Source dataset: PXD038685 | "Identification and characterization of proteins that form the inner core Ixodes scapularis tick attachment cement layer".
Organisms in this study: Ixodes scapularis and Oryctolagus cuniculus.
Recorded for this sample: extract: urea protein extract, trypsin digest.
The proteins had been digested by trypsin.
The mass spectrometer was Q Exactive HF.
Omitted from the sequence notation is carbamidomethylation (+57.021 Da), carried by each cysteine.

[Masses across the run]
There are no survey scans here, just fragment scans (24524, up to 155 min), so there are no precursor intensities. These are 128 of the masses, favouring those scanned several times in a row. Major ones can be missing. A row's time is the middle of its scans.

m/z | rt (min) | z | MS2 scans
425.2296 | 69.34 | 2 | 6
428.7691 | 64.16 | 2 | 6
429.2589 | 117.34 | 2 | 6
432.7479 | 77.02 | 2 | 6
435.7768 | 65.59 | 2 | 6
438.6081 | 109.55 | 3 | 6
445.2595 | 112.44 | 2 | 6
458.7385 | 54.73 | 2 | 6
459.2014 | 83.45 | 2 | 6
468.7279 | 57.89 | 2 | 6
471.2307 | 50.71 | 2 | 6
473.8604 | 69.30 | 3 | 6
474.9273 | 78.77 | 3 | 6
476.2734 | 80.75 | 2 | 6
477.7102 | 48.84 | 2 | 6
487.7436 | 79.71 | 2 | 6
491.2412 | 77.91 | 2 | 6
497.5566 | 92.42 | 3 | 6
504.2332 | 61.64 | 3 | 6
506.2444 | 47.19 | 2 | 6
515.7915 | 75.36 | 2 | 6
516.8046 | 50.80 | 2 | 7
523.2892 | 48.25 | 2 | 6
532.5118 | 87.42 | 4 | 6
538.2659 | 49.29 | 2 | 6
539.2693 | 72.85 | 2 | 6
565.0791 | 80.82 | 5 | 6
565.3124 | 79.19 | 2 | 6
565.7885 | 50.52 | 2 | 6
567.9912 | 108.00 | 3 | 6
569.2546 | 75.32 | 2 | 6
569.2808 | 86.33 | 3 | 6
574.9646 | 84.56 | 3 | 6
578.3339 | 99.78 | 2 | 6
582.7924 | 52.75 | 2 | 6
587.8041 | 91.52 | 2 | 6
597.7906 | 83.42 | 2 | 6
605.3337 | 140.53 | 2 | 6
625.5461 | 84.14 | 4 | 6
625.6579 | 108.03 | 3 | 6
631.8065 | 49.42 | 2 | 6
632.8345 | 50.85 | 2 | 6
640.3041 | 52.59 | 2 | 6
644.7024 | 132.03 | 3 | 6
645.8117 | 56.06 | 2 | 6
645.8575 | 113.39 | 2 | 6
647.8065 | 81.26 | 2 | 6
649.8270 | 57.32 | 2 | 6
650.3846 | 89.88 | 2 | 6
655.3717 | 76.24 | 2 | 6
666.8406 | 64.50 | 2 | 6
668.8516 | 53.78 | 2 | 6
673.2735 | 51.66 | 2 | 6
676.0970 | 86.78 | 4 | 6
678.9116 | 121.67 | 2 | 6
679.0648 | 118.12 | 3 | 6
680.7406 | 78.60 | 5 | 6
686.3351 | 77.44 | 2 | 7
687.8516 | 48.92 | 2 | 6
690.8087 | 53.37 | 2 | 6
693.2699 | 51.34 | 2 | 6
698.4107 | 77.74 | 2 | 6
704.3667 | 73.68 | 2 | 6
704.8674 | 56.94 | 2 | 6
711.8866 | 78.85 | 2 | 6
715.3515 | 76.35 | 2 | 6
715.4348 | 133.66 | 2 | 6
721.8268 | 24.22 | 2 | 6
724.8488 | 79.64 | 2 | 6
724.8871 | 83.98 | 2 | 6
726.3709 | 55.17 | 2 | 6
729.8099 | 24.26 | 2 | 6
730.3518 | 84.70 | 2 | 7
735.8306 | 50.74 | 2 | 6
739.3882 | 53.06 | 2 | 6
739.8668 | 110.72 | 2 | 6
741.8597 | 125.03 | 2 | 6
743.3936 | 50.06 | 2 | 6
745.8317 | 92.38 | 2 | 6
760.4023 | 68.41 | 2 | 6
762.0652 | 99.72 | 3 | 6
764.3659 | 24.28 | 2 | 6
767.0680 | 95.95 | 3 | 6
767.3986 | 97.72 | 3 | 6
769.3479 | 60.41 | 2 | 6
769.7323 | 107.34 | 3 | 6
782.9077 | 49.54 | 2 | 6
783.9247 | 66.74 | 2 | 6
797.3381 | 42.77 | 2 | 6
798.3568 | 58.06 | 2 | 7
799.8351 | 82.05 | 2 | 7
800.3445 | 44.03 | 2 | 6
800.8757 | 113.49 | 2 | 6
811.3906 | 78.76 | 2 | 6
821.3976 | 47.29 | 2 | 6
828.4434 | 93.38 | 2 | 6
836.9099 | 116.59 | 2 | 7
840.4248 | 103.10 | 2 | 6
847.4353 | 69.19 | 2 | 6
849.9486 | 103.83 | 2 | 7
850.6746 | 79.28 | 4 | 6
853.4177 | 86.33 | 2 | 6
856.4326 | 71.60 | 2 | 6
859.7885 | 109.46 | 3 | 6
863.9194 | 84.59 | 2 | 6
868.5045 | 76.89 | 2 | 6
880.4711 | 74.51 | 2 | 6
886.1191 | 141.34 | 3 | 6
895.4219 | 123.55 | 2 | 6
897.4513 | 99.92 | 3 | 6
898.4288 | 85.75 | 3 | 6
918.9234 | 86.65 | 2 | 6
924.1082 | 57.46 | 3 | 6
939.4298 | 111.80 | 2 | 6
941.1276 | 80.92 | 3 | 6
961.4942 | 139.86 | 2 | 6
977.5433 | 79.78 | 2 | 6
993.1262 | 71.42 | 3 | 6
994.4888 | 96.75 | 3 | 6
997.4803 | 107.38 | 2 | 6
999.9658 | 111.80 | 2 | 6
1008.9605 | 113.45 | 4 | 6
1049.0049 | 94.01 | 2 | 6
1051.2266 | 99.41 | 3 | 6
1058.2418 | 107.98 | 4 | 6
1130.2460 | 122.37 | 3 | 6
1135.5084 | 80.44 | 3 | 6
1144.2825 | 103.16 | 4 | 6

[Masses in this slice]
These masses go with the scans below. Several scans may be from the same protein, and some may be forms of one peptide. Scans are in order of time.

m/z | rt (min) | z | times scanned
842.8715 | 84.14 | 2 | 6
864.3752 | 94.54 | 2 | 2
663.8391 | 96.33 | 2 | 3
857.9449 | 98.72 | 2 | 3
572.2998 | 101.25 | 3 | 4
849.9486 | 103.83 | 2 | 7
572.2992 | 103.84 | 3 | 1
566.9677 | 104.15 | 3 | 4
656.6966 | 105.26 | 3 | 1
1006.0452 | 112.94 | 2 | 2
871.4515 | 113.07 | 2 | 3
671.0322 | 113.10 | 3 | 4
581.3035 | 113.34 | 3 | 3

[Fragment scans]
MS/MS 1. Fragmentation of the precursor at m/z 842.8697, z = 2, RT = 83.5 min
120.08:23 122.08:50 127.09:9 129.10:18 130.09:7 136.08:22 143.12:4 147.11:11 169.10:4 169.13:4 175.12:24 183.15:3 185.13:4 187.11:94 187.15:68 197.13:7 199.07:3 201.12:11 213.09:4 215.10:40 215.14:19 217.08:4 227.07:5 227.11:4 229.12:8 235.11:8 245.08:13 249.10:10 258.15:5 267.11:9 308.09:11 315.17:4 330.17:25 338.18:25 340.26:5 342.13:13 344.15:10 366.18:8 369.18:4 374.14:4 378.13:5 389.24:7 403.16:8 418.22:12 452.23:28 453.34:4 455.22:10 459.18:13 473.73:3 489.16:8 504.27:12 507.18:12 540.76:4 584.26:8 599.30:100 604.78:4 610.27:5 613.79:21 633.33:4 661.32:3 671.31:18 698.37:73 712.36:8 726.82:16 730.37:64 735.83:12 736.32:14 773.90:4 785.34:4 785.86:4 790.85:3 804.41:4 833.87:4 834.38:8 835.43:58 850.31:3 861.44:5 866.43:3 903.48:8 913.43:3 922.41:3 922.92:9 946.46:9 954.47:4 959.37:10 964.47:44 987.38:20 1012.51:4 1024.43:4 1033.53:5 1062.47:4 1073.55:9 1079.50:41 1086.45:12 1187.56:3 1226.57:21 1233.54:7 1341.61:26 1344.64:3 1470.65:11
Ion assignments: [(175.12, "y1 +R"), (338.18, "y2 +Y"), (452.23, "y3 +N"), (599.30, "y4 +F"), (698.37, "y5 +V"), (835.43, "y6 +H"), (418.22, "y6^2"), (964.47, "y7 +E"), (1079.50, "y8 +D"), (1226.57, "y9 +F"), (613.79, "y9^2"), (1341.61, "y10 +D"), (671.31, "y10^2"), (1470.65, "y11 +E"), (735.83, "y11^2"), (215.10, "b2 +DV"), (344.15, "b3 +E"), (459.18, "b4 +D"), (850.31, "b7 +FDE"), (987.38, "b8 +H"), (1086.45, "b9 +V"), (946.46, "y7-H2O"), (473.73, "y7-H2O^2"), (1062.47, "y8-NH3"), (604.78, "y9-H2O^2"), (726.82, "y11-H2O^2"), (187.11, "a2"), (833.87, "parent-H2O^2"), (201.12, "internal VE-CO"), (217.08, "internal ED-CO"), (227.07, "internal ED-H2O"), (229.12, "internal VE"), (245.08, "internal ED"), (249.10, "internal EH-H2O"), (267.11, "internal EH"), (378.13, "internal DFD"), (507.18, "internal EDFD"), (120.08, "Imm-F"), (136.08, "Imm-Y")]
Assignment: DVEDFDEHVFNYR (prob. 0.99)
Protein: Putative vitellogenin-1 (A0A4D5RGV6)

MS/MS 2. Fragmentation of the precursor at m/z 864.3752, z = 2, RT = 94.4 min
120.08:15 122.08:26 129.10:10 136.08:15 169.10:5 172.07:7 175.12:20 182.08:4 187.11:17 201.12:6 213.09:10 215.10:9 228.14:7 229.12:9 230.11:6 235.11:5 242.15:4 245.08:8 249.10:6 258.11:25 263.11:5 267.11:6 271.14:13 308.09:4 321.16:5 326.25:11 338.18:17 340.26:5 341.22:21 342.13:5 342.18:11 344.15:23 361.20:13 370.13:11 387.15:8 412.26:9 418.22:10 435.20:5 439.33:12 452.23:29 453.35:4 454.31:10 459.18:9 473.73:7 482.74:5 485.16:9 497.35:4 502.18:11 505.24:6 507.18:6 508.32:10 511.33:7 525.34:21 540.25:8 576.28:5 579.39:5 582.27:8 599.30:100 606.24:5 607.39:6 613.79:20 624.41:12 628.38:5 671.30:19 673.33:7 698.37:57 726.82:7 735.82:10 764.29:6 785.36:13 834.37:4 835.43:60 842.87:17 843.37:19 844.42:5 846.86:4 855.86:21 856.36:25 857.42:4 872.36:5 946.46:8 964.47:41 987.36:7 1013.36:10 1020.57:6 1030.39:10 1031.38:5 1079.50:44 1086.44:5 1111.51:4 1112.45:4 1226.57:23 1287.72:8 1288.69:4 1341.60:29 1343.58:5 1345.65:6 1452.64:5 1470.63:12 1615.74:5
Against scan 1, the neutral mass is about 43.01 Da heavier. Shared peaks include scan 1's y7, y8, y9, y9^2, y10, y10^2, y11 and y11^2. Shifted by that mass: scan 1's b2 to 258.11, b3 to 387.15, b4 to 502.18, b8 to 1030.39.
Ion assignments: [(175.12, "y1 +R"), (338.18, "y2 +Y"), (452.23, "y3 +N"), (599.30, "y4 +F"), (698.37, "y5 +V"), (835.43, "y6 +H"), (418.22, "y6^2"), (964.47, "y7 +E"), (482.74, "y7^2"), (1079.50, "y8 +D"), (540.25, "y8^2"), (1226.57, "y9 +F"), (613.79, "y9^2"), (1341.60, "y10 +D"), (671.30, "y10^2"), (1470.63, "y11 +E"), (735.82, "y11^2"), (785.36, "y12^2 +V"), (258.11, "b2 +[+43.0058]-DV"), (387.15, "b3 +E"), (502.18, "b4 +D"), (1030.39, "b8"), (321.16, "y2-NH3"), (435.20, "y3-NH3"), (582.27, "y4-NH3"), (946.46, "y7-H2O"), (473.73, "y7-H2O^2"), (1452.64, "y11-H2O"), (726.82, "y11-H2O^2"), (230.11, "a2"), (855.86, "parent-NH3^2"), (201.12, "internal VE-CO"), (229.12, "internal VE"), (235.11, "internal DF-CO"), (245.08, "internal ED"), (249.10, "internal EH-H2O"), (263.11, "internal DF"), (267.11, "internal EH"), (344.15, "internal VED"), (507.18, "internal EDFD"), (120.08, "Imm-F"), (136.08, "Imm-Y"), (856.36, "parent-NH3^2 iso1")]
Assignment: [+43.0058]-DVEDFDEHVFNYR (prob. 0.85)
Protein: Putative vitellogenin-1 (A0A4D5RGV6)

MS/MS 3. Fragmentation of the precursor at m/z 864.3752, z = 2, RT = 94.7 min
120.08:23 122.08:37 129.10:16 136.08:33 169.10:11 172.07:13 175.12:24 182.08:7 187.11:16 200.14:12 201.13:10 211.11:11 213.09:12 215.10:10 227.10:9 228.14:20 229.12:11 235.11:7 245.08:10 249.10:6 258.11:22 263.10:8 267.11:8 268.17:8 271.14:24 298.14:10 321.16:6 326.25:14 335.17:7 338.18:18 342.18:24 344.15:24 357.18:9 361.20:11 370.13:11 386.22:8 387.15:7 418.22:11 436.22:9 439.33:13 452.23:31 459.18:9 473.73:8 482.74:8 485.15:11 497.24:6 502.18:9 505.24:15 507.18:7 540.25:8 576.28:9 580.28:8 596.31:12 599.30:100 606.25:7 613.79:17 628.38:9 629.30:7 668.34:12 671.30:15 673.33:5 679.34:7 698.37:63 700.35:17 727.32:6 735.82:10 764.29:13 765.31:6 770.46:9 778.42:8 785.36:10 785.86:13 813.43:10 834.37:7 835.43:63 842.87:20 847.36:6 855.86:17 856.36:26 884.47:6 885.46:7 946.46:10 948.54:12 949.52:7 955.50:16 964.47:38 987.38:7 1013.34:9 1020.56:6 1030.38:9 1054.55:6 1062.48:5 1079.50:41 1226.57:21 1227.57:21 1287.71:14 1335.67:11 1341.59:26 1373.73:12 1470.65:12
The same precursor as scan 2 and at about the same time. Shared peaks include scan 2's y8^2, y9, y9^2, y10, y10^2, y11, y11^2 and y12^2.
Ion assignments: [(175.12, "y1 +R"), (338.18, "y2 +Y"), (452.23, "y3 +N"), (599.30, "y4 +F"), (698.37, "y5 +V"), (835.43, "y6 +H"), (418.22, "y6^2"), (964.47, "y7 +E"), (482.74, "y7^2"), (1079.50, "y8 +D"), (540.25, "y8^2"), (1226.57, "y9 +F"), (613.79, "y9^2"), (1341.59, "y10 +D"), (671.30, "y10^2"), (1470.65, "y11 +E"), (735.82, "y11^2"), (785.36, "y12^2 +V"), (258.11, "b2 +[+43.0058]-DV"), (387.15, "b3 +E"), (502.18, "b4 +D"), (1030.38, "b8"), (321.16, "y2-NH3"), (946.46, "y7-H2O"), (473.73, "y7-H2O^2"), (855.86, "parent-NH3^2"), (201.13, "internal VE-CO"), (211.11, "internal VE-H2O"), (229.12, "internal VE"), (235.11, "internal DF-CO"), (245.08, "internal ED"), (249.10, "internal EH-H2O"), (263.10, "internal DF"), (267.11, "internal EH"), (344.15, "internal VED"), (507.18, "internal EDFD"), (120.08, "Imm-F"), (136.08, "Imm-Y"), (785.86, "y12^2 iso1"), (856.36, "parent-NH3^2 iso1"), (1227.57, "y9 iso1")]
Assignment: [+43.0058]-DVEDFDEHVFNYR (prob. 0.85)
Protein: Putative vitellogenin-1 (A0A4D5RGV6)

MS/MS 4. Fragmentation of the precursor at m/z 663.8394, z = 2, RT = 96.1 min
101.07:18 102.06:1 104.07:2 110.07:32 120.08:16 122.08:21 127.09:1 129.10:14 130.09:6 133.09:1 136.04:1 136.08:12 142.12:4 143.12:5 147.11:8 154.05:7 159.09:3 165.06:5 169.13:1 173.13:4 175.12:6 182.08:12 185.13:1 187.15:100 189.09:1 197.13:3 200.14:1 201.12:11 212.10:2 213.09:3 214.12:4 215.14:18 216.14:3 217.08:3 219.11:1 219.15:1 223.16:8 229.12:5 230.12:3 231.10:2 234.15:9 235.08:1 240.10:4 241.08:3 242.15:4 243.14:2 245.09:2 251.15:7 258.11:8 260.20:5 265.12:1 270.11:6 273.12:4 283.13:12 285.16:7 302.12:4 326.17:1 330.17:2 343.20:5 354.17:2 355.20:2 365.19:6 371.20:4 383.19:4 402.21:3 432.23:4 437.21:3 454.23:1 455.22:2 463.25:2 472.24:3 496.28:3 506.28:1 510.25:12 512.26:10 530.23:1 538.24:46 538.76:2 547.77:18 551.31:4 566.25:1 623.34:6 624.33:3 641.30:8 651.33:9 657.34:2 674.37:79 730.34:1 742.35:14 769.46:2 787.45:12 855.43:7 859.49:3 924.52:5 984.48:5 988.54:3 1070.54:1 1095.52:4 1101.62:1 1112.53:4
Ion assignments: [(147.11, "y1 +K"), (234.15, "y2 +S"), (365.19, "y3 +M"), (512.26, "y4 +F"), (641.30, "y5 +E"), (742.35, "y6 +T"), (855.43, "y7 +L"), (984.48, "y8 +E"), (1112.53, "y9 +Q"), (215.14, "b2 +TI"), (343.20, "b3 +Q"), (472.24, "b4 +E"), (129.10, "y1-H2O"), (130.09, "y1-NH3"), (1095.52, "y9-NH3"), (547.77, "y9-H2O^2"), (197.13, "b2-H2O"), (326.17, "b3-NH3"), (454.23, "b4-H2O"), (455.22, "b4-NH3"), (187.15, "a2"), (371.20, "internal IQE"), (101.07, "Imm-Q"), (102.06, "Imm-E"), (120.08, "Imm-F")]
Assignment: TIQELTEFMSK (prob. 0.99)
Protein: Putative vitellogenin-1 (A0A4D5RGV6)

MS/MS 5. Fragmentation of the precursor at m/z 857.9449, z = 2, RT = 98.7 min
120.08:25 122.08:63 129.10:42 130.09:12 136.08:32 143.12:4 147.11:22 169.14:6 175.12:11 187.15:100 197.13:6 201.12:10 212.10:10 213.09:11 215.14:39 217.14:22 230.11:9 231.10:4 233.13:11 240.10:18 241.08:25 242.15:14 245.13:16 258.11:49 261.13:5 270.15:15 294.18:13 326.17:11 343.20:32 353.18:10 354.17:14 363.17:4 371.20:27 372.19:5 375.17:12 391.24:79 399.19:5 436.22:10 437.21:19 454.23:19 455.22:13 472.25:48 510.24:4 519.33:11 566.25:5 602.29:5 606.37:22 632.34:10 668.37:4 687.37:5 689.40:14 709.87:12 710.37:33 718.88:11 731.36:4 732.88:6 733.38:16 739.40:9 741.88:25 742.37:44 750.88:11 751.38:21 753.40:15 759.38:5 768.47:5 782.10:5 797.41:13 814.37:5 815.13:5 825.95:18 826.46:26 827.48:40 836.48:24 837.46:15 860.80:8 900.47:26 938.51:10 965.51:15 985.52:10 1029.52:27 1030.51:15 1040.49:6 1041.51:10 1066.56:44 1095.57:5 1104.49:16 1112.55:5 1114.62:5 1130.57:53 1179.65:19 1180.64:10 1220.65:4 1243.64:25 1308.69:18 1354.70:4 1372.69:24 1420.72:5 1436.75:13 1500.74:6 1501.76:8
Relative to scan 4, this peptide measures about 388.21 Da heavier. The peaks in common include scan 4's b2, b3, b4 and y1. Moved by the same mass: scan 4's y3 to 753.40 (y6 here), y4 to 900.47 (y7 here), y5 to 1029.52 (y8 here), y6 to 1130.57 (y9 here), y7 to 1243.64 (y10 here).
Ion assignments: [(147.11, "y1 +K"), (294.18, "y2 +F"), (391.24, "y3 +P"), (519.33, "y4 +K"), (606.37, "y5 +S"), (753.40, "y6 +M[+15.9949]"), (900.47, "y7 +F"), (1029.52, "y8 +E"), (1130.57, "y9 +T"), (1243.64, "y10 +L"), (1372.69, "y11 +E"), (1500.74, "y12 +Q"), (750.88, "y12^2"), (215.14, "b2 +TI"), (343.20, "b3 +Q"), (472.25, "b4 +E"), (129.10, "y1-H2O"), (130.09, "y1-NH3"), (689.40, "y6-CH4SO"), (965.51, "y8-CH4SO"), (1066.56, "y9-CH4SO"), (1112.55, "y9-H2O"), (1179.65, "y10-CH4SO"), (1308.69, "y11-CH4SO"), (1354.70, "y11-H2O"), (1436.75, "y12-CH4SO"), (718.88, "y12-CH4SO^2"), (741.88, "y12-H2O^2"), (742.37, "y12-NH3^2"), (197.13, "b2-H2O"), (326.17, "b3-NH3"), (454.23, "b4-H2O"), (455.22, "b4-NH3"), (668.37, "b6-H2O"), (797.41, "b7-H2O"), (187.15, "a2"), (825.95, "parent-CH4SO^2"), (213.09, "internal TE-H2O"), (217.14, "internal PF-CO"), (230.11, "internal QE-CO"), (231.10, "internal TE"), (240.10, "internal QE-H2O"), (242.15, "internal IQ"), (245.13, "internal PF"), (258.11, "internal QE"), (353.18, "internal IQE-H2O"), (363.17, "internal M[+15.9949]SK"), (371.20, "internal IQE"), (510.24, "internal FM[+15.9949]SK"), (120.08, "Imm-F"), (826.46, "parent-CH4SO^2 iso1")]
Assignment: TIQELTEFM[+15.9949]SKPFK (prob. 0.99)
Protein: Putative vitellogenin-1 (A0A4D5RGV6)

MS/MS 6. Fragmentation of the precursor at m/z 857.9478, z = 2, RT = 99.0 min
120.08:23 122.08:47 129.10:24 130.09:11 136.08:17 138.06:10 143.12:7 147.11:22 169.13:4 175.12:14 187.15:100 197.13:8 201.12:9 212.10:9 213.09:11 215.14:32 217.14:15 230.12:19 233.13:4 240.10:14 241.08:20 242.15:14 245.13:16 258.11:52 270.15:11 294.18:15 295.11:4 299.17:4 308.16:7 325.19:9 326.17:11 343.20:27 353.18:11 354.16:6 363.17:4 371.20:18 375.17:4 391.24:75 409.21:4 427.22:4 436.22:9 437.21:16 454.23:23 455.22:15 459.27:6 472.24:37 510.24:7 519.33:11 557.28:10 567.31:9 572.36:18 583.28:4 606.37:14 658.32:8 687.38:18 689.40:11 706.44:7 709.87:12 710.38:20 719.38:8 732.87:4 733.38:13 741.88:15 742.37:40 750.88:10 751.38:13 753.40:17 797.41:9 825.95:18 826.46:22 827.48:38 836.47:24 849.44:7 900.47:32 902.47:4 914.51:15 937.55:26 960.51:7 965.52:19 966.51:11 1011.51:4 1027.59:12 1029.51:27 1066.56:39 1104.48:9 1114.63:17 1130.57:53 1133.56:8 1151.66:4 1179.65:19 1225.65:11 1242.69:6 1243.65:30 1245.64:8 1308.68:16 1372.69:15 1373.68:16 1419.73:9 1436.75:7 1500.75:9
Same precursor as scan 5 and at about the same time. Shared peaks include that scan's y6, y7, y8, y9, y10, y11, y12 and y12^2.
Ion assignments: [(147.11, "y1 +K"), (294.18, "y2 +F"), (391.24, "y3 +P"), (519.33, "y4 +K"), (606.37, "y5 +S"), (753.40, "y6 +M[+15.9949]"), (900.47, "y7 +F"), (1029.51, "y8 +E"), (1130.57, "y9 +T"), (1243.65, "y10 +L"), (1372.69, "y11 +E"), (1500.75, "y12 +Q"), (750.88, "y12^2"), (215.14, "b2 +TI"), (343.20, "b3 +Q"), (472.24, "b4 +E"), (129.10, "y1-H2O"), (130.09, "y1-NH3"), (689.40, "y6-CH4SO"), (836.47, "y7-CH4SO"), (965.52, "y8-CH4SO"), (1011.51, "y8-H2O"), (1066.56, "y9-CH4SO"), (1179.65, "y10-CH4SO"), (1436.75, "y12-CH4SO"), (741.88, "y12-H2O^2"), (742.37, "y12-NH3^2"), (197.13, "b2-H2O"), (325.19, "b3-H2O"), (326.17, "b3-NH3"), (454.23, "b4-H2O"), (455.22, "b4-NH3"), (567.31, "b5-H2O"), (797.41, "b7-H2O"), (187.15, "a2"), (825.95, "parent-CH4SO^2"), (849.44, "parent-NH3^2"), (217.14, "internal PF-CO"), (230.12, "internal QE-CO"), (240.10, "internal QE-H2O"), (242.15, "internal IQ"), (245.13, "internal PF"), (258.11, "internal QE"), (295.11, "internal FM[+15.9949]"), (353.18, "internal IQE-H2O"), (363.17, "internal M[+15.9949]SK"), (371.20, "internal IQE"), (510.24, "internal FM[+15.9949]SK"), (120.08, "Imm-F"), (751.38, "y12^2 iso1"), (826.46, "parent-CH4SO^2 iso1"), (1373.68, "y11 iso1")]
Assignment: TIQELTEFM[+15.9949]SKPFK (prob. 0.99)
Protein: Putative vitellogenin-1 (A0A4D5RGV6)

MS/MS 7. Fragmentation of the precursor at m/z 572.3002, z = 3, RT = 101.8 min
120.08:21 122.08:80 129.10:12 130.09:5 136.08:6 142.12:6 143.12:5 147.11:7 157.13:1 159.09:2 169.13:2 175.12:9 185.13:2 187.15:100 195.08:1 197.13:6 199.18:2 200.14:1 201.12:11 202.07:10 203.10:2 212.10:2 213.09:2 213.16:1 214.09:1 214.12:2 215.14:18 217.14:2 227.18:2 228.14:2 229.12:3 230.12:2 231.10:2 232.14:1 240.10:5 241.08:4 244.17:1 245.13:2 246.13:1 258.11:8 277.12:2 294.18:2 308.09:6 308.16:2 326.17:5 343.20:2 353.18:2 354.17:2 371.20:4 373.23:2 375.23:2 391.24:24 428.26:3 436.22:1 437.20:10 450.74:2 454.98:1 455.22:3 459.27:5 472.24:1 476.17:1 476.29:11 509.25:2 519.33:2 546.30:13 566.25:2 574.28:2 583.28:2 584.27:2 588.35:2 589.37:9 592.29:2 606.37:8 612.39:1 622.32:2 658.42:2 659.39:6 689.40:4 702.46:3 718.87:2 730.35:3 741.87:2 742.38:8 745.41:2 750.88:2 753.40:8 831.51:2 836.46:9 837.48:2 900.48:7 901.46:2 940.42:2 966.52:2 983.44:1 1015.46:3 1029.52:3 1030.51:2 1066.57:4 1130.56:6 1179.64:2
The same neutral mass as scan 6, in a different charge state, but 3 min later. The peaks in common include scan 6's y3, y4, y5, y6, y7, y8, y9 and y12^2.
Ion assignments: [(147.11, "y1 +K"), (294.18, "y2 +F"), (391.24, "y3 +P"), (519.33, "y4 +K"), (606.37, "y5 +S"), (753.40, "y6 +M[+15.9949]"), (900.48, "y7 +F"), (450.74, "y7^2"), (1029.52, "y8 +E"), (1130.56, "y9 +T"), (622.32, "y10^2 +L"), (750.88, "y12^2 +QE"), (215.14, "b2 +TI"), (343.20, "b3 +Q"), (472.24, "b4 +E"), (129.10, "y1-H2O"), (130.09, "y1-NH3"), (373.23, "y3-H2O"), (588.35, "y5-H2O"), (689.40, "y6-CH4SO"), (1179.64, "y10-CH4SO"), (718.87, "y12-CH4SO^2"), (741.87, "y12-H2O^2"), (197.13, "b2-H2O"), (326.17, "b3-NH3"), (455.22, "b4-NH3"), (187.15, "a2"), (203.10, "internal TE-CO"), (213.09, "internal TE-H2O"), (217.14, "internal PF-CO"), (230.12, "internal QE-CO"), (231.10, "internal TE"), (240.10, "internal QE-H2O"), (245.13, "internal PF"), (258.11, "internal QE"), (277.12, "internal EF"), (353.18, "internal IQE-H2O"), (371.20, "internal IQE"), (120.08, "Imm-F")]
Assignment: TIQELTEFM[+15.9949]SKPFK (prob. 0.99)
Protein: Putative vitellogenin-1 (A0A4D5RGV6)
Probable co-eluting peptide: HSGNLTFEEILTISR/3 at m/z 572.97, with y1 175.12, y3 375.23, y4 476.29, b5 509.25, y5 589.37, y6 702.46, b9 1015.46

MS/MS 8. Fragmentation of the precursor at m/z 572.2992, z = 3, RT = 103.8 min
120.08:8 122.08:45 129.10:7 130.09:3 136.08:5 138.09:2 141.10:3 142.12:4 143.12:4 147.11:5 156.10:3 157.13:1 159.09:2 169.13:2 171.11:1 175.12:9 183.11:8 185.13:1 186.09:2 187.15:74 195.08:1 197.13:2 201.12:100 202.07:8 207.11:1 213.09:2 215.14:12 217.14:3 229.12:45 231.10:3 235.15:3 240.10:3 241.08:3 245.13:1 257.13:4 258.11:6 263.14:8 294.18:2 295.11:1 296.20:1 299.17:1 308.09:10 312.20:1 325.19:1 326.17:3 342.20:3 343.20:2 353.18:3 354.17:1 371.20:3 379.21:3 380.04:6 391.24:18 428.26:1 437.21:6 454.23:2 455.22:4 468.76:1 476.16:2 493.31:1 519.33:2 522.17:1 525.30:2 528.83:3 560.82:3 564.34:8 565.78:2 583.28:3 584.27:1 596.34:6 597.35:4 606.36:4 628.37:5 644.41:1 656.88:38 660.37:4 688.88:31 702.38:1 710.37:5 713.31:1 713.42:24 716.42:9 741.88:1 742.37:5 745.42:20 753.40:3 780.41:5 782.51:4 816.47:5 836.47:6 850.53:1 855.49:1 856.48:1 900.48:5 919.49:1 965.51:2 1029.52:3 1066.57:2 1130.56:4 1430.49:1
Same neutral mass as scan 5, at another charge, but 5 min later. Recurring here: that scan's y1, y2, y3, y4, y5, y6, y7 and y9.
Ion assignments: [(147.11, "y1 +K"), (294.18, "y2 +F"), (391.24, "y3 +P"), (519.33, "y4 +K"), (606.36, "y5 +S"), (753.40, "y6 +M[+15.9949]"), (900.48, "y7 +F"), (1130.56, "y9 +TE"), (565.78, "y9^2"), (215.14, "b2 +TI"), (343.20, "b3 +Q"), (129.10, "y1-H2O"), (130.09, "y1-NH3"), (836.47, "y7-CH4SO"), (965.51, "y8-CH4SO"), (1066.57, "y9-CH4SO"), (741.88, "y12-H2O^2"), (742.37, "y12-NH3^2"), (197.13, "b2-H2O"), (325.19, "b3-H2O"), (326.17, "b3-NH3"), (454.23, "b4-H2O"), (455.22, "b4-NH3"), (187.15, "a2"), (353.18, "internal IQE-H2O"), (371.20, "internal IQE"), (120.08, "Imm-F")]
Assignment: TIQELTEFM[+15.9949]SKPFK (prob. 0.99)
Protein: Putative vitellogenin-1 (A0A4D5RGV6)

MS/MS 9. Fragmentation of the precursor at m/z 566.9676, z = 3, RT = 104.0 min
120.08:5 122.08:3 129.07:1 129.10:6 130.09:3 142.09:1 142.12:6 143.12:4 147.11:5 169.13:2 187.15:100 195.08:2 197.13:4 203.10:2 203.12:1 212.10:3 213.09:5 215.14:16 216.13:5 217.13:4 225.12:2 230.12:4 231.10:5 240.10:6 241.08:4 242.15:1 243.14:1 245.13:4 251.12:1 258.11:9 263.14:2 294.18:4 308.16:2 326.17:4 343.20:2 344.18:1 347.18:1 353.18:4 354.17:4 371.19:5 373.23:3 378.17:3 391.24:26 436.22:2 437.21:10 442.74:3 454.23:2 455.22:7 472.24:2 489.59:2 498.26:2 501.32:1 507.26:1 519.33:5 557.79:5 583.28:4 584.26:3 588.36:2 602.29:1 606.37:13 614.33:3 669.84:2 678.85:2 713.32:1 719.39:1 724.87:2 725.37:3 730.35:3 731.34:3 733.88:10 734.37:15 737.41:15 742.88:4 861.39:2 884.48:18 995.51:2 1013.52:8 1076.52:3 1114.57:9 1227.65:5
Compared with scan 5, this peptide measures about 15.99 Da lighter. Recurring here: that scan's b2, b3, b4, y1, y2, y3, y4 and y5. Moved by the same mass: that scan's y6 to 737.41, y7 to 884.48, y8 to 1013.52, y9 to 1114.57, y10 to 1227.65.
Ion assignments: [(147.11, "y1 +K"), (294.18, "y2 +F"), (391.24, "y3 +P"), (519.33, "y4 +K"), (606.37, "y5 +S"), (737.41, "y6 +M"), (884.48, "y7 +F"), (442.74, "y7^2"), (1013.52, "y8 +E"), (507.26, "y8^2"), (1114.57, "y9 +T"), (557.79, "y9^2"), (1227.65, "y10 +L"), (614.33, "y10^2"), (678.85, "y11^2 +E"), (742.88, "y12^2 +Q"), (215.14, "b2 +TI"), (343.20, "b3 +Q"), (472.24, "b4 +E"), (129.10, "y1-H2O"), (130.09, "y1-NH3"), (373.23, "y3-H2O"), (501.32, "y4-H2O"), (588.36, "y5-H2O"), (719.39, "y6-H2O"), (995.51, "y8-H2O"), (498.26, "y8-H2O^2"), (669.84, "y11-H2O^2"), (733.88, "y12-H2O^2"), (734.37, "y12-NH3^2"), (197.13, "b2-H2O"), (326.17, "b3-NH3"), (454.23, "b4-H2O"), (455.22, "b4-NH3"), (187.15, "a2"), (203.10, "internal TE-CO"), (213.09, "internal TE-H2O"), (216.13, "internal SK"), (217.13, "internal PF-CO"), (225.12, "internal EL-H2O"), (230.12, "internal QE-CO"), (231.10, "internal TE"), (240.10, "internal QE-H2O"), (242.15, "internal IQ"), (243.14, "internal EL"), (245.13, "internal PF"), (258.11, "internal QE"), (347.18, "internal MSK"), (353.18, "internal IQE-H2O"), (371.19, "internal IQE"), (378.17, "internal TEF"), (120.08, "Imm-F")]
Assignment: TIQELTEFMSKPFK (prob. 0.99)
Protein: Putative vitellogenin-1 (A0A4D5RGV6)

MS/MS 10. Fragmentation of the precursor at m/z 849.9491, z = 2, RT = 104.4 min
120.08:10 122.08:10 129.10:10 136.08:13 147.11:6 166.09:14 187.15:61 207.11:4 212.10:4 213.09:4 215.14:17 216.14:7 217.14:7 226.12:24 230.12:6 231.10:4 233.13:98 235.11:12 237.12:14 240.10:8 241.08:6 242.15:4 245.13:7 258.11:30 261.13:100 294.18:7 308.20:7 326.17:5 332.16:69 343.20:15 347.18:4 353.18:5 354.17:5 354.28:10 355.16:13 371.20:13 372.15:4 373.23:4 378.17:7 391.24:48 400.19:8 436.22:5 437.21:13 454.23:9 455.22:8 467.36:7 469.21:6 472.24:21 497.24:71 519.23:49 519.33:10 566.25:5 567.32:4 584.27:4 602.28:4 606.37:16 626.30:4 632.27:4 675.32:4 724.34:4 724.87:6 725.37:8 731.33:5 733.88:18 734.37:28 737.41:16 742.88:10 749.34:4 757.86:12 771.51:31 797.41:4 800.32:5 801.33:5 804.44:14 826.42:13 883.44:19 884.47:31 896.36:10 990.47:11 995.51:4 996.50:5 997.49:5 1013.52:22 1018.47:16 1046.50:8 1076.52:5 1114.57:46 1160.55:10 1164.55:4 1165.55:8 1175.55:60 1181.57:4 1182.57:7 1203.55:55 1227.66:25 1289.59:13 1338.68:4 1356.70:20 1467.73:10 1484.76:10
The same neutral mass as scan 9, in a different charge state and at about the same time. Shared peaks include that scan's y4, y5, y6, y7, y8, y9, y10 and y12^2.
Ion assignments: [(147.11, "y1 +K"), (294.18, "y2 +F"), (391.24, "y3 +P"), (519.33, "y4 +K"), (606.37, "y5 +S"), (737.41, "y6 +M"), (884.47, "y7 +F"), (1013.52, "y8 +E"), (1114.57, "y9 +T"), (1227.66, "y10 +L"), (1356.70, "y11 +E"), (1484.76, "y12 +Q"), (742.88, "y12^2"), (215.14, "b2 +TI"), (343.20, "b3 +Q"), (472.24, "b4 +E"), (129.10, "y1-H2O"), (373.23, "y3-H2O"), (995.51, "y8-H2O"), (996.50, "y8-NH3"), (1338.68, "y11-H2O"), (1467.73, "y12-NH3"), (733.88, "y12-H2O^2"), (734.37, "y12-NH3^2"), (326.17, "b3-NH3"), (454.23, "b4-H2O"), (455.22, "b4-NH3"), (567.32, "b5-H2O"), (797.41, "b7-H2O"), (187.15, "a2"), (347.18, "internal MSK"), (353.18, "internal IQE-H2O"), (371.20, "internal IQE"), (378.17, "internal TEF"), (120.08, "Imm-F")]
Assignment: TIQELTEFMSKPFK (prob. 0.99)
Protein: Putative vitellogenin-1 (A0A4D5RGV6)

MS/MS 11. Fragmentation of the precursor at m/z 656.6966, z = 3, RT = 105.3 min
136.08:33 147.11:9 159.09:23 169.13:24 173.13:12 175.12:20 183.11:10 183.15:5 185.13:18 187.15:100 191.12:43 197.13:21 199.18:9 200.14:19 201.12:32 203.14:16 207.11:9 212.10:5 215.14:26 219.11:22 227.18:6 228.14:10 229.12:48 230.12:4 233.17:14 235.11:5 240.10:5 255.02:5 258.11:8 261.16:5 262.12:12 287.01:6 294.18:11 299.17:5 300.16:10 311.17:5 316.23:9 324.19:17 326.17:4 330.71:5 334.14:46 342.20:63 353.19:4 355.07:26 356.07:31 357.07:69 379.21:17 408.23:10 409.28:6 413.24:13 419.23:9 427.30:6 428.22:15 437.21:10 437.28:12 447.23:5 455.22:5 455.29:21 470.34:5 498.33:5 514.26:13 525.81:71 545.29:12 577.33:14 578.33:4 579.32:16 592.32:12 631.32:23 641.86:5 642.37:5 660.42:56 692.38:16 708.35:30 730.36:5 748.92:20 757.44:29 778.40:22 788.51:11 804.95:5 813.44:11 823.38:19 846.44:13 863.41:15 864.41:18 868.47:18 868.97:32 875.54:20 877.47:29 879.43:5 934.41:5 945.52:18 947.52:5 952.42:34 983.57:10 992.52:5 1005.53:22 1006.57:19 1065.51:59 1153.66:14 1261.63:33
Against scan 10, the neutral mass is about 269.18 Da heavier. Shared peaks include that scan's b2. Moved by the same mass, divided by the ion's charge: scan 10's y3 to 660.42 (y5 here), y4 to 788.51 (y6 here), y5 to 875.54 (y7 here), y7 to 1153.66 (y9 here), y12^2 to 877.47 (y14^2 here).
Ion assignments: [(175.12, "y1 +R"), (660.42, "y5"), (330.71, "y5^2"), (788.51, "y6 +K"), (875.54, "y7 +S"), (1153.66, "y9 +FM"), (577.33, "y9^2"), (641.86, "y10^2 +E"), (692.38, "y11^2 +T"), (748.92, "y12^2 +L"), (813.44, "y13^2 +E"), (877.47, "y14^2 +Q"), (215.14, "b2 +TI"), (200.14, "y3-NH3^2"), (868.47, "y14-H2O^2"), (868.97, "y14-NH3^2"), (197.13, "b2-H2O"), (326.17, "b3-NH3"), (455.22, "b4-NH3"), (187.15, "a2")]
Assignment: TIQELTEFMSKPFKIR (prob. 0.99)
Protein: Putative vitellogenin-1 (A0A4D5RGV6)

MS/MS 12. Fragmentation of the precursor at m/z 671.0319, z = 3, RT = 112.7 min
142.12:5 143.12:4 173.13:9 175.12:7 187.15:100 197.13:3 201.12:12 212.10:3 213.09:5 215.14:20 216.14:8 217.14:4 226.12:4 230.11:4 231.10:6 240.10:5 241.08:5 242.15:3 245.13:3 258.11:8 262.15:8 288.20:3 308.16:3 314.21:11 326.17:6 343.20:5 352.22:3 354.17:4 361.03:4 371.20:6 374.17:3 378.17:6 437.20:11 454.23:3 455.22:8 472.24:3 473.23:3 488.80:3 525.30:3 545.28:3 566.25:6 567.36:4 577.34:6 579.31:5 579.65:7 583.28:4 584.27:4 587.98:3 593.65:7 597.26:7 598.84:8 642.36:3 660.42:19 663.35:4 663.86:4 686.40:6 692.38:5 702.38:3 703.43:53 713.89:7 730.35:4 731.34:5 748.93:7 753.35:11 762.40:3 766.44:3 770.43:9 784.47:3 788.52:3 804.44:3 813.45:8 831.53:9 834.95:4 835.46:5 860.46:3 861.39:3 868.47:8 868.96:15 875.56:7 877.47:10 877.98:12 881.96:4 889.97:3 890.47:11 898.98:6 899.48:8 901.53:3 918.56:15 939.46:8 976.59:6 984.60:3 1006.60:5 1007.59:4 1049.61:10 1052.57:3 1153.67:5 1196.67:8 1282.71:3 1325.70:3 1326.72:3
Relative to scan 11, the neutral mass is about 43.01 Da heavier. Shared peaks include scan 11's b2 and y1. Shifted by that mass, divided by the ion's charge: that scan's y5 to 703.43, y5^2 to 352.22, y6 to 831.53, y7 to 918.56, y9 to 1196.67.
Ion assignments: [(175.12, "y1 +R"), (288.20, "y2 +I"), (703.43, "y5 +PFK[+43.0058]"), (352.22, "y5^2"), (831.53, "y6 +K"), (918.56, "y7 +S"), (1049.61, "y8 +M"), (525.30, "y8^2"), (1196.67, "y9 +F"), (598.84, "y9^2"), (1325.70, "y10 +E"), (663.35, "y10^2"), (713.89, "y11^2 +T"), (770.43, "y12^2 +L"), (834.95, "y13^2 +E"), (898.98, "y14^2 +Q"), (215.14, "b2 +TI"), (343.20, "b3 +Q"), (472.24, "b4 +E"), (686.40, "y5-NH3"), (901.53, "y7-NH3"), (889.97, "y14-H2O^2"), (890.47, "y14-NH3^2"), (197.13, "b2-H2O"), (326.17, "b3-NH3"), (454.23, "b4-H2O"), (455.22, "b4-NH3"), (187.15, "a2"), (213.09, "internal TE-H2O"), (216.14, "internal SK"), (217.14, "internal PF-CO"), (230.11, "internal QE-CO"), (231.10, "internal TE"), (240.10, "internal QE-H2O"), (242.15, "internal IQ"), (245.13, "internal PF"), (258.11, "internal QE"), (371.20, "internal IQE"), (378.17, "internal TEF"), (663.86, "y10^2 iso1"), (899.48, "y14^2 iso1")]
Assignment: TIQELTEFMSKPFK[+43.0058]IR (prob. 0.85)
Protein: Putative vitellogenin-1 (A0A4D5RGV6)

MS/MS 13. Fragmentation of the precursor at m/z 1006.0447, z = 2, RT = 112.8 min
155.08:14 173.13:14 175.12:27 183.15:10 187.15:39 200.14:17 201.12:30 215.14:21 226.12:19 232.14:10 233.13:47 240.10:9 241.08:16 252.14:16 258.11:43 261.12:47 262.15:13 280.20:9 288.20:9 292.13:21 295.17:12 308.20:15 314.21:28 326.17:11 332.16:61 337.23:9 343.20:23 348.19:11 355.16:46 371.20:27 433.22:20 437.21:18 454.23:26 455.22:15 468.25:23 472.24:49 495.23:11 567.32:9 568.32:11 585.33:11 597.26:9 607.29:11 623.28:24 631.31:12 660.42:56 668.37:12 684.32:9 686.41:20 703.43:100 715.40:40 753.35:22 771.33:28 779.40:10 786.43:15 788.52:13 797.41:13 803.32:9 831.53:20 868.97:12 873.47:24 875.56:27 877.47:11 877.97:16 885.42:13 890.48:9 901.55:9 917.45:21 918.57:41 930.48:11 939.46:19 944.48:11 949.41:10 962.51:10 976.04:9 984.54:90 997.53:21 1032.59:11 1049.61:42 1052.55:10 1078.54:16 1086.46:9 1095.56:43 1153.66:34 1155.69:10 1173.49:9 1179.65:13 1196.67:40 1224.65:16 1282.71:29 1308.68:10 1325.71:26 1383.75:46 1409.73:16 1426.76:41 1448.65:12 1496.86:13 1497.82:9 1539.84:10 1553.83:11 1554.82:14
Ion assignments: [(175.12, "y1 +R"), (288.20, "y2 +I"), (660.42, "y5 +PFK"), (831.53, "y6 +K[+43.0058]"), (1049.61, "y8 +MS"), (1196.67, "y9 +F"), (1325.71, "y10 +E"), (1426.76, "y11 +T"), (1539.84, "y12 +L"), (215.14, "b2 +TI"), (343.20, "b3 +Q"), (472.24, "b4 +E"), (585.33, "b5 +L"), (1179.65, "y9-NH3"), (1308.68, "y10-NH3"), (1409.73, "y11-NH3"), (326.17, "b3-NH3"), (454.23, "b4-H2O"), (455.22, "b4-NH3"), (567.32, "b5-H2O"), (668.37, "b6-H2O"), (797.41, "b7-H2O"), (944.48, "b8-H2O"), (187.15, "a2"), (997.53, "parent-NH3^2"), (371.20, "internal IQE")]
Assignment: TIQELTEFMSK[+43.0058]PFKIR (prob. 0.45) / TIQELTEFMSKPFK[+43.0058]IR (prob. 0.40)
The peaks do not settle the modification site.
Protein: Putative vitellogenin-1 (A0A4D5RGV6)

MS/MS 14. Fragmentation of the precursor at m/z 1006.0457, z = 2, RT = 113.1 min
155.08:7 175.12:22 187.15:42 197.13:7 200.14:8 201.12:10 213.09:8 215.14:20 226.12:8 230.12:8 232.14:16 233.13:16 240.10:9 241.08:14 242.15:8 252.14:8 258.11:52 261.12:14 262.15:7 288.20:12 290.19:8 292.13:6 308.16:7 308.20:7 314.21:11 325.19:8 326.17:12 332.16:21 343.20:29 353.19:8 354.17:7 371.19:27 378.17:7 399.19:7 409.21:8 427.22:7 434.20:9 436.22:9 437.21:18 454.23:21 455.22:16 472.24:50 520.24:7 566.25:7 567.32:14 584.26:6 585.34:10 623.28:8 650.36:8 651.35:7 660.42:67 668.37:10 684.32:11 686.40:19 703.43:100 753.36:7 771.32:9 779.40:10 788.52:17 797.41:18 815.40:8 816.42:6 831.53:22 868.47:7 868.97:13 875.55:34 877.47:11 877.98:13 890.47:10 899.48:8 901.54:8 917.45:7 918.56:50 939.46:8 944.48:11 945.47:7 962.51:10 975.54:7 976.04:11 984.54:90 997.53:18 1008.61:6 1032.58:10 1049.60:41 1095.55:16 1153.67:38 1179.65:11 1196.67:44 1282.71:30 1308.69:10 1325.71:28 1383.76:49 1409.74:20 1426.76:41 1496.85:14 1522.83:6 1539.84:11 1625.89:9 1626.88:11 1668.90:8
Same neutral mass as scan 12, in a different charge state and at about the same time. Recurring here: scan 12's y1, y2, y5, y6, y7, y8, y9 and y10.
Ion assignments: [(175.12, "y1 +R"), (288.20, "y2 +I"), (703.43, "y5 +PFK[+43.0058]"), (831.53, "y6 +K"), (918.56, "y7 +S"), (1049.60, "y8 +M"), (1196.67, "y9 +F"), (1325.71, "y10 +E"), (1426.76, "y11 +T"), (1539.84, "y12 +L"), (1668.90, "y13 +E"), (215.14, "b2 +TI"), (343.20, "b3 +Q"), (472.24, "b4 +E"), (686.40, "y5-NH3"), (1032.58, "y8-NH3"), (1179.65, "y9-NH3"), (1308.69, "y10-NH3"), (1409.74, "y11-NH3"), (1522.83, "y12-NH3"), (890.47, "y14-NH3^2"), (197.13, "b2-H2O"), (325.19, "b3-H2O"), (326.17, "b3-NH3"), (454.23, "b4-H2O"), (455.22, "b4-NH3"), (567.32, "b5-H2O"), (668.37, "b6-H2O"), (797.41, "b7-H2O"), (944.48, "b8-H2O"), (945.47, "b8-NH3"), (187.15, "a2"), (997.53, "parent-NH3^2"), (230.12, "internal QE-CO"), (240.10, "internal QE-H2O"), (242.15, "internal IQ"), (258.11, "internal QE"), (353.19, "internal IQE-H2O"), (371.19, "internal IQE"), (378.17, "internal TEF")]
Assignment: TIQELTEFMSKPFK[+43.0058]IR (prob. 0.70) / TIQELTEFMSK[+43.0058]PFKIR (prob. 0.20)
The peaks do not settle the modification site.
Protein: Putative vitellogenin-1 (A0A4D5RGV6)

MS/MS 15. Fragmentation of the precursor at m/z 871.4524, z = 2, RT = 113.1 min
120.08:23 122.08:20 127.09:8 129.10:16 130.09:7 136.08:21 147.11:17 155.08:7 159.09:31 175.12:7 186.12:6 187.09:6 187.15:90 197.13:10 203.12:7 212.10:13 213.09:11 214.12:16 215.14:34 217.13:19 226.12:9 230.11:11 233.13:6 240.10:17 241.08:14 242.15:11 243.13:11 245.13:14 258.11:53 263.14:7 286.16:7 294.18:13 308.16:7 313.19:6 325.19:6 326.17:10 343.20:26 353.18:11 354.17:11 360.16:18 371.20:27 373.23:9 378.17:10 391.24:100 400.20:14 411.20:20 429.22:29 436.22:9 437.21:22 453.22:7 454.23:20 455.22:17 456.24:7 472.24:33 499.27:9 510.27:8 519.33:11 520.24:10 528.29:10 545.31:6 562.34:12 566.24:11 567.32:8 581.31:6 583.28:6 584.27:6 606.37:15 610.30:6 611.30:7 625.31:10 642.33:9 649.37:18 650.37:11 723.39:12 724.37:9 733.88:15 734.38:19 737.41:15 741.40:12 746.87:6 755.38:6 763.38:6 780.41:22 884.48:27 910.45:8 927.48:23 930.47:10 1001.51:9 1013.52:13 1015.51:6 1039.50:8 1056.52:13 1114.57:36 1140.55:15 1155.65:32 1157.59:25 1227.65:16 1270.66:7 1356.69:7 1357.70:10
Relative to scan 10, this peptide measures about 43.01 Da heavier. The peaks in common include that scan's b2, b3, b4, y1, y2 and y3. Shifted by that mass: scan 10's y4 to 562.34, y5 to 649.37, y6 to 780.41, y7 to 927.48, y8 to 1056.52.
Ion assignments: [(147.11, "y1 +K"), (294.18, "y2 +F"), (391.24, "y3 +P"), (562.34, "y4 +K[+43.0058]"), (649.37, "y5 +S"), (780.41, "y6 +M"), (927.48, "y7 +F"), (1056.52, "y8 +E"), (1270.66, "y10 +LT"), (215.14, "b2 +TI"), (343.20, "b3 +Q"), (472.24, "b4 +E"), (129.10, "y1-H2O"), (130.09, "y1-NH3"), (373.23, "y3-H2O"), (545.31, "y4-NH3"), (763.38, "y6-NH3"), (910.45, "y7-NH3"), (1039.50, "y8-NH3"), (1140.55, "y9-NH3"), (755.38, "y12-H2O^2"), (197.13, "b2-H2O"), (325.19, "b3-H2O"), (326.17, "b3-NH3"), (454.23, "b4-H2O"), (455.22, "b4-NH3"), (567.32, "b5-H2O"), (187.15, "a2"), (353.18, "internal IQE-H2O"), (360.16, "internal TEF-H2O"), (371.20, "internal IQE"), (378.17, "internal TEF"), (120.08, "Imm-F")]
Assignment: TIQELTEFMSK[+43.0058]PFK (prob. 0.80)
Protein: Putative vitellogenin-1 (A0A4D5RGV6), if the peptide is right

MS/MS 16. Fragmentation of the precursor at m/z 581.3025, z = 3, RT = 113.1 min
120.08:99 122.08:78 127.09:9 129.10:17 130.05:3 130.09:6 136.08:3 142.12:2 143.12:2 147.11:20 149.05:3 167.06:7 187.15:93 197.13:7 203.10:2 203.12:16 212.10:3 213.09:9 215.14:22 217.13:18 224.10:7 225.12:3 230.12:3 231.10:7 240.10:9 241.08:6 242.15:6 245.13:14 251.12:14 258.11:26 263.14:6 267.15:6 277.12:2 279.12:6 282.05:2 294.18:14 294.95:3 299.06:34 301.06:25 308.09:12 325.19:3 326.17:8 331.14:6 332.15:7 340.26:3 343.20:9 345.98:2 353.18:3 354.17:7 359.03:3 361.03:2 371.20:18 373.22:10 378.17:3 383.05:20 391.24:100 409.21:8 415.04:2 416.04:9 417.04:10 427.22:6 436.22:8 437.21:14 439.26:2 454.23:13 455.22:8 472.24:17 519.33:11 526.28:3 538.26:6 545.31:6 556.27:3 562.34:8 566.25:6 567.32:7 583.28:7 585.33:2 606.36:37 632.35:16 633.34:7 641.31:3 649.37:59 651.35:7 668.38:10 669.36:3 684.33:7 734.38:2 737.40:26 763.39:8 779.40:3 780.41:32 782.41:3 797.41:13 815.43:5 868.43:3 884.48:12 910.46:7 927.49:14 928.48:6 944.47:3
Compared with scan 10, this peptide measures about 43.00 Da heavier. Shared peaks include that scan's b2, b3, b4, y1, y2 and y3. Moved by the same mass: scan 10's y4 to 562.34, y5 to 649.37, y6 to 780.41.
Ion assignments: [(147.11, "y1 +K"), (294.18, "y2 +F"), (391.24, "y3 +P"), (562.34, "y4 +K[+43.0058]"), (649.37, "y5 +S"), (325.19, "y5^2"), (780.41, "y6 +M"), (215.14, "b2 +TI"), (343.20, "b3 +Q"), (472.24, "b4 +E"), (585.33, "b5 +L"), (815.43, "b7 +TE"), (129.10, "y1-H2O"), (130.09, "y1-NH3"), (373.22, "y3-H2O"), (545.31, "y4-NH3"), (632.35, "y5-NH3"), (763.39, "y6-NH3"), (910.46, "y7-NH3"), (197.13, "b2-H2O"), (326.17, "b3-NH3"), (454.23, "b4-H2O"), (455.22, "b4-NH3"), (567.32, "b5-H2O"), (797.41, "b7-H2O"), (944.47, "b8-H2O"), (187.15, "a2"), (203.10, "internal TE-CO"), (213.09, "internal TE-H2O"), (217.13, "internal PF-CO"), (230.12, "internal QE-CO"), (231.10, "internal TE"), (240.10, "internal QE-H2O"), (242.15, "internal IQ"), (245.13, "internal PF"), (251.12, "internal FM-CO"), (258.11, "internal QE"), (277.12, "internal EF"), (279.12, "internal FM"), (353.18, "internal IQE-H2O"), (371.20, "internal IQE"), (378.17, "internal TEF"), (120.08, "Imm-F")]
Assignment: TIQELTEFMSK[+43.0058]PFK (prob. 0.90)
Protein: Putative vitellogenin-1 (A0A4D5RGV6)

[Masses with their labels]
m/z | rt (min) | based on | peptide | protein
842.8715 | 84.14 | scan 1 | DVEDFDEHVFNYR | Putative vitellogenin-1 (A0A4D5RGV6)
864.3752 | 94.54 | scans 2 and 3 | [+43.0058]-DVEDFDEHVFNYR | Putative vitellogenin-1 (A0A4D5RGV6)
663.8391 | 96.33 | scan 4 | TIQELTEFMSK | Putative vitellogenin-1 (A0A4D5RGV6)
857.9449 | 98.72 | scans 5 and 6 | TIQELTEFM[+15.9949]SKPFK | Putative vitellogenin-1 (A0A4D5RGV6)
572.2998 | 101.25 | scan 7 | TIQELTEFM[+15.9949]SKPFK | Putative vitellogenin-1 (A0A4D5RGV6)
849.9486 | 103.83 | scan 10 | TIQELTEFMSKPFK | Putative vitellogenin-1 (A0A4D5RGV6)
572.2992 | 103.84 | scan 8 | TIQELTEFM[+15.9949]SKPFK | Putative vitellogenin-1 (A0A4D5RGV6)
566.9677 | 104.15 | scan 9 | TIQELTEFMSKPFK | Putative vitellogenin-1 (A0A4D5RGV6)
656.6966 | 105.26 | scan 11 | TIQELTEFMSKPFKIR | Putative vitellogenin-1 (A0A4D5RGV6)
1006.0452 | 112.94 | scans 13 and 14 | TIQELTEFMSKPFK[+43.0058]IR (site uncertain) | Putative vitellogenin-1 (A0A4D5RGV6)
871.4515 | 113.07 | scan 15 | TIQELTEFMSK[+43.0058]PFK (uncertain) | Putative vitellogenin-1 (A0A4D5RGV6), if the peptide is right
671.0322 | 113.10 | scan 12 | TIQELTEFMSKPFK[+43.0058]IR | Putative vitellogenin-1 (A0A4D5RGV6)
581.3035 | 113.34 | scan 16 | TIQELTEFMSK[+43.0058]PFK | Putative vitellogenin-1 (A0A4D5RGV6)

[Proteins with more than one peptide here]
- Scans 1, 2, 3, 4, 5, 6, 7, 8, 9, 10, 11, 12, 13, 14 and 16: 4 peptides of Putative vitellogenin-1 (A0A4D5RGV6). These scans cover residues 81-109 of its 1693 residues. Scan 15 may belong here too.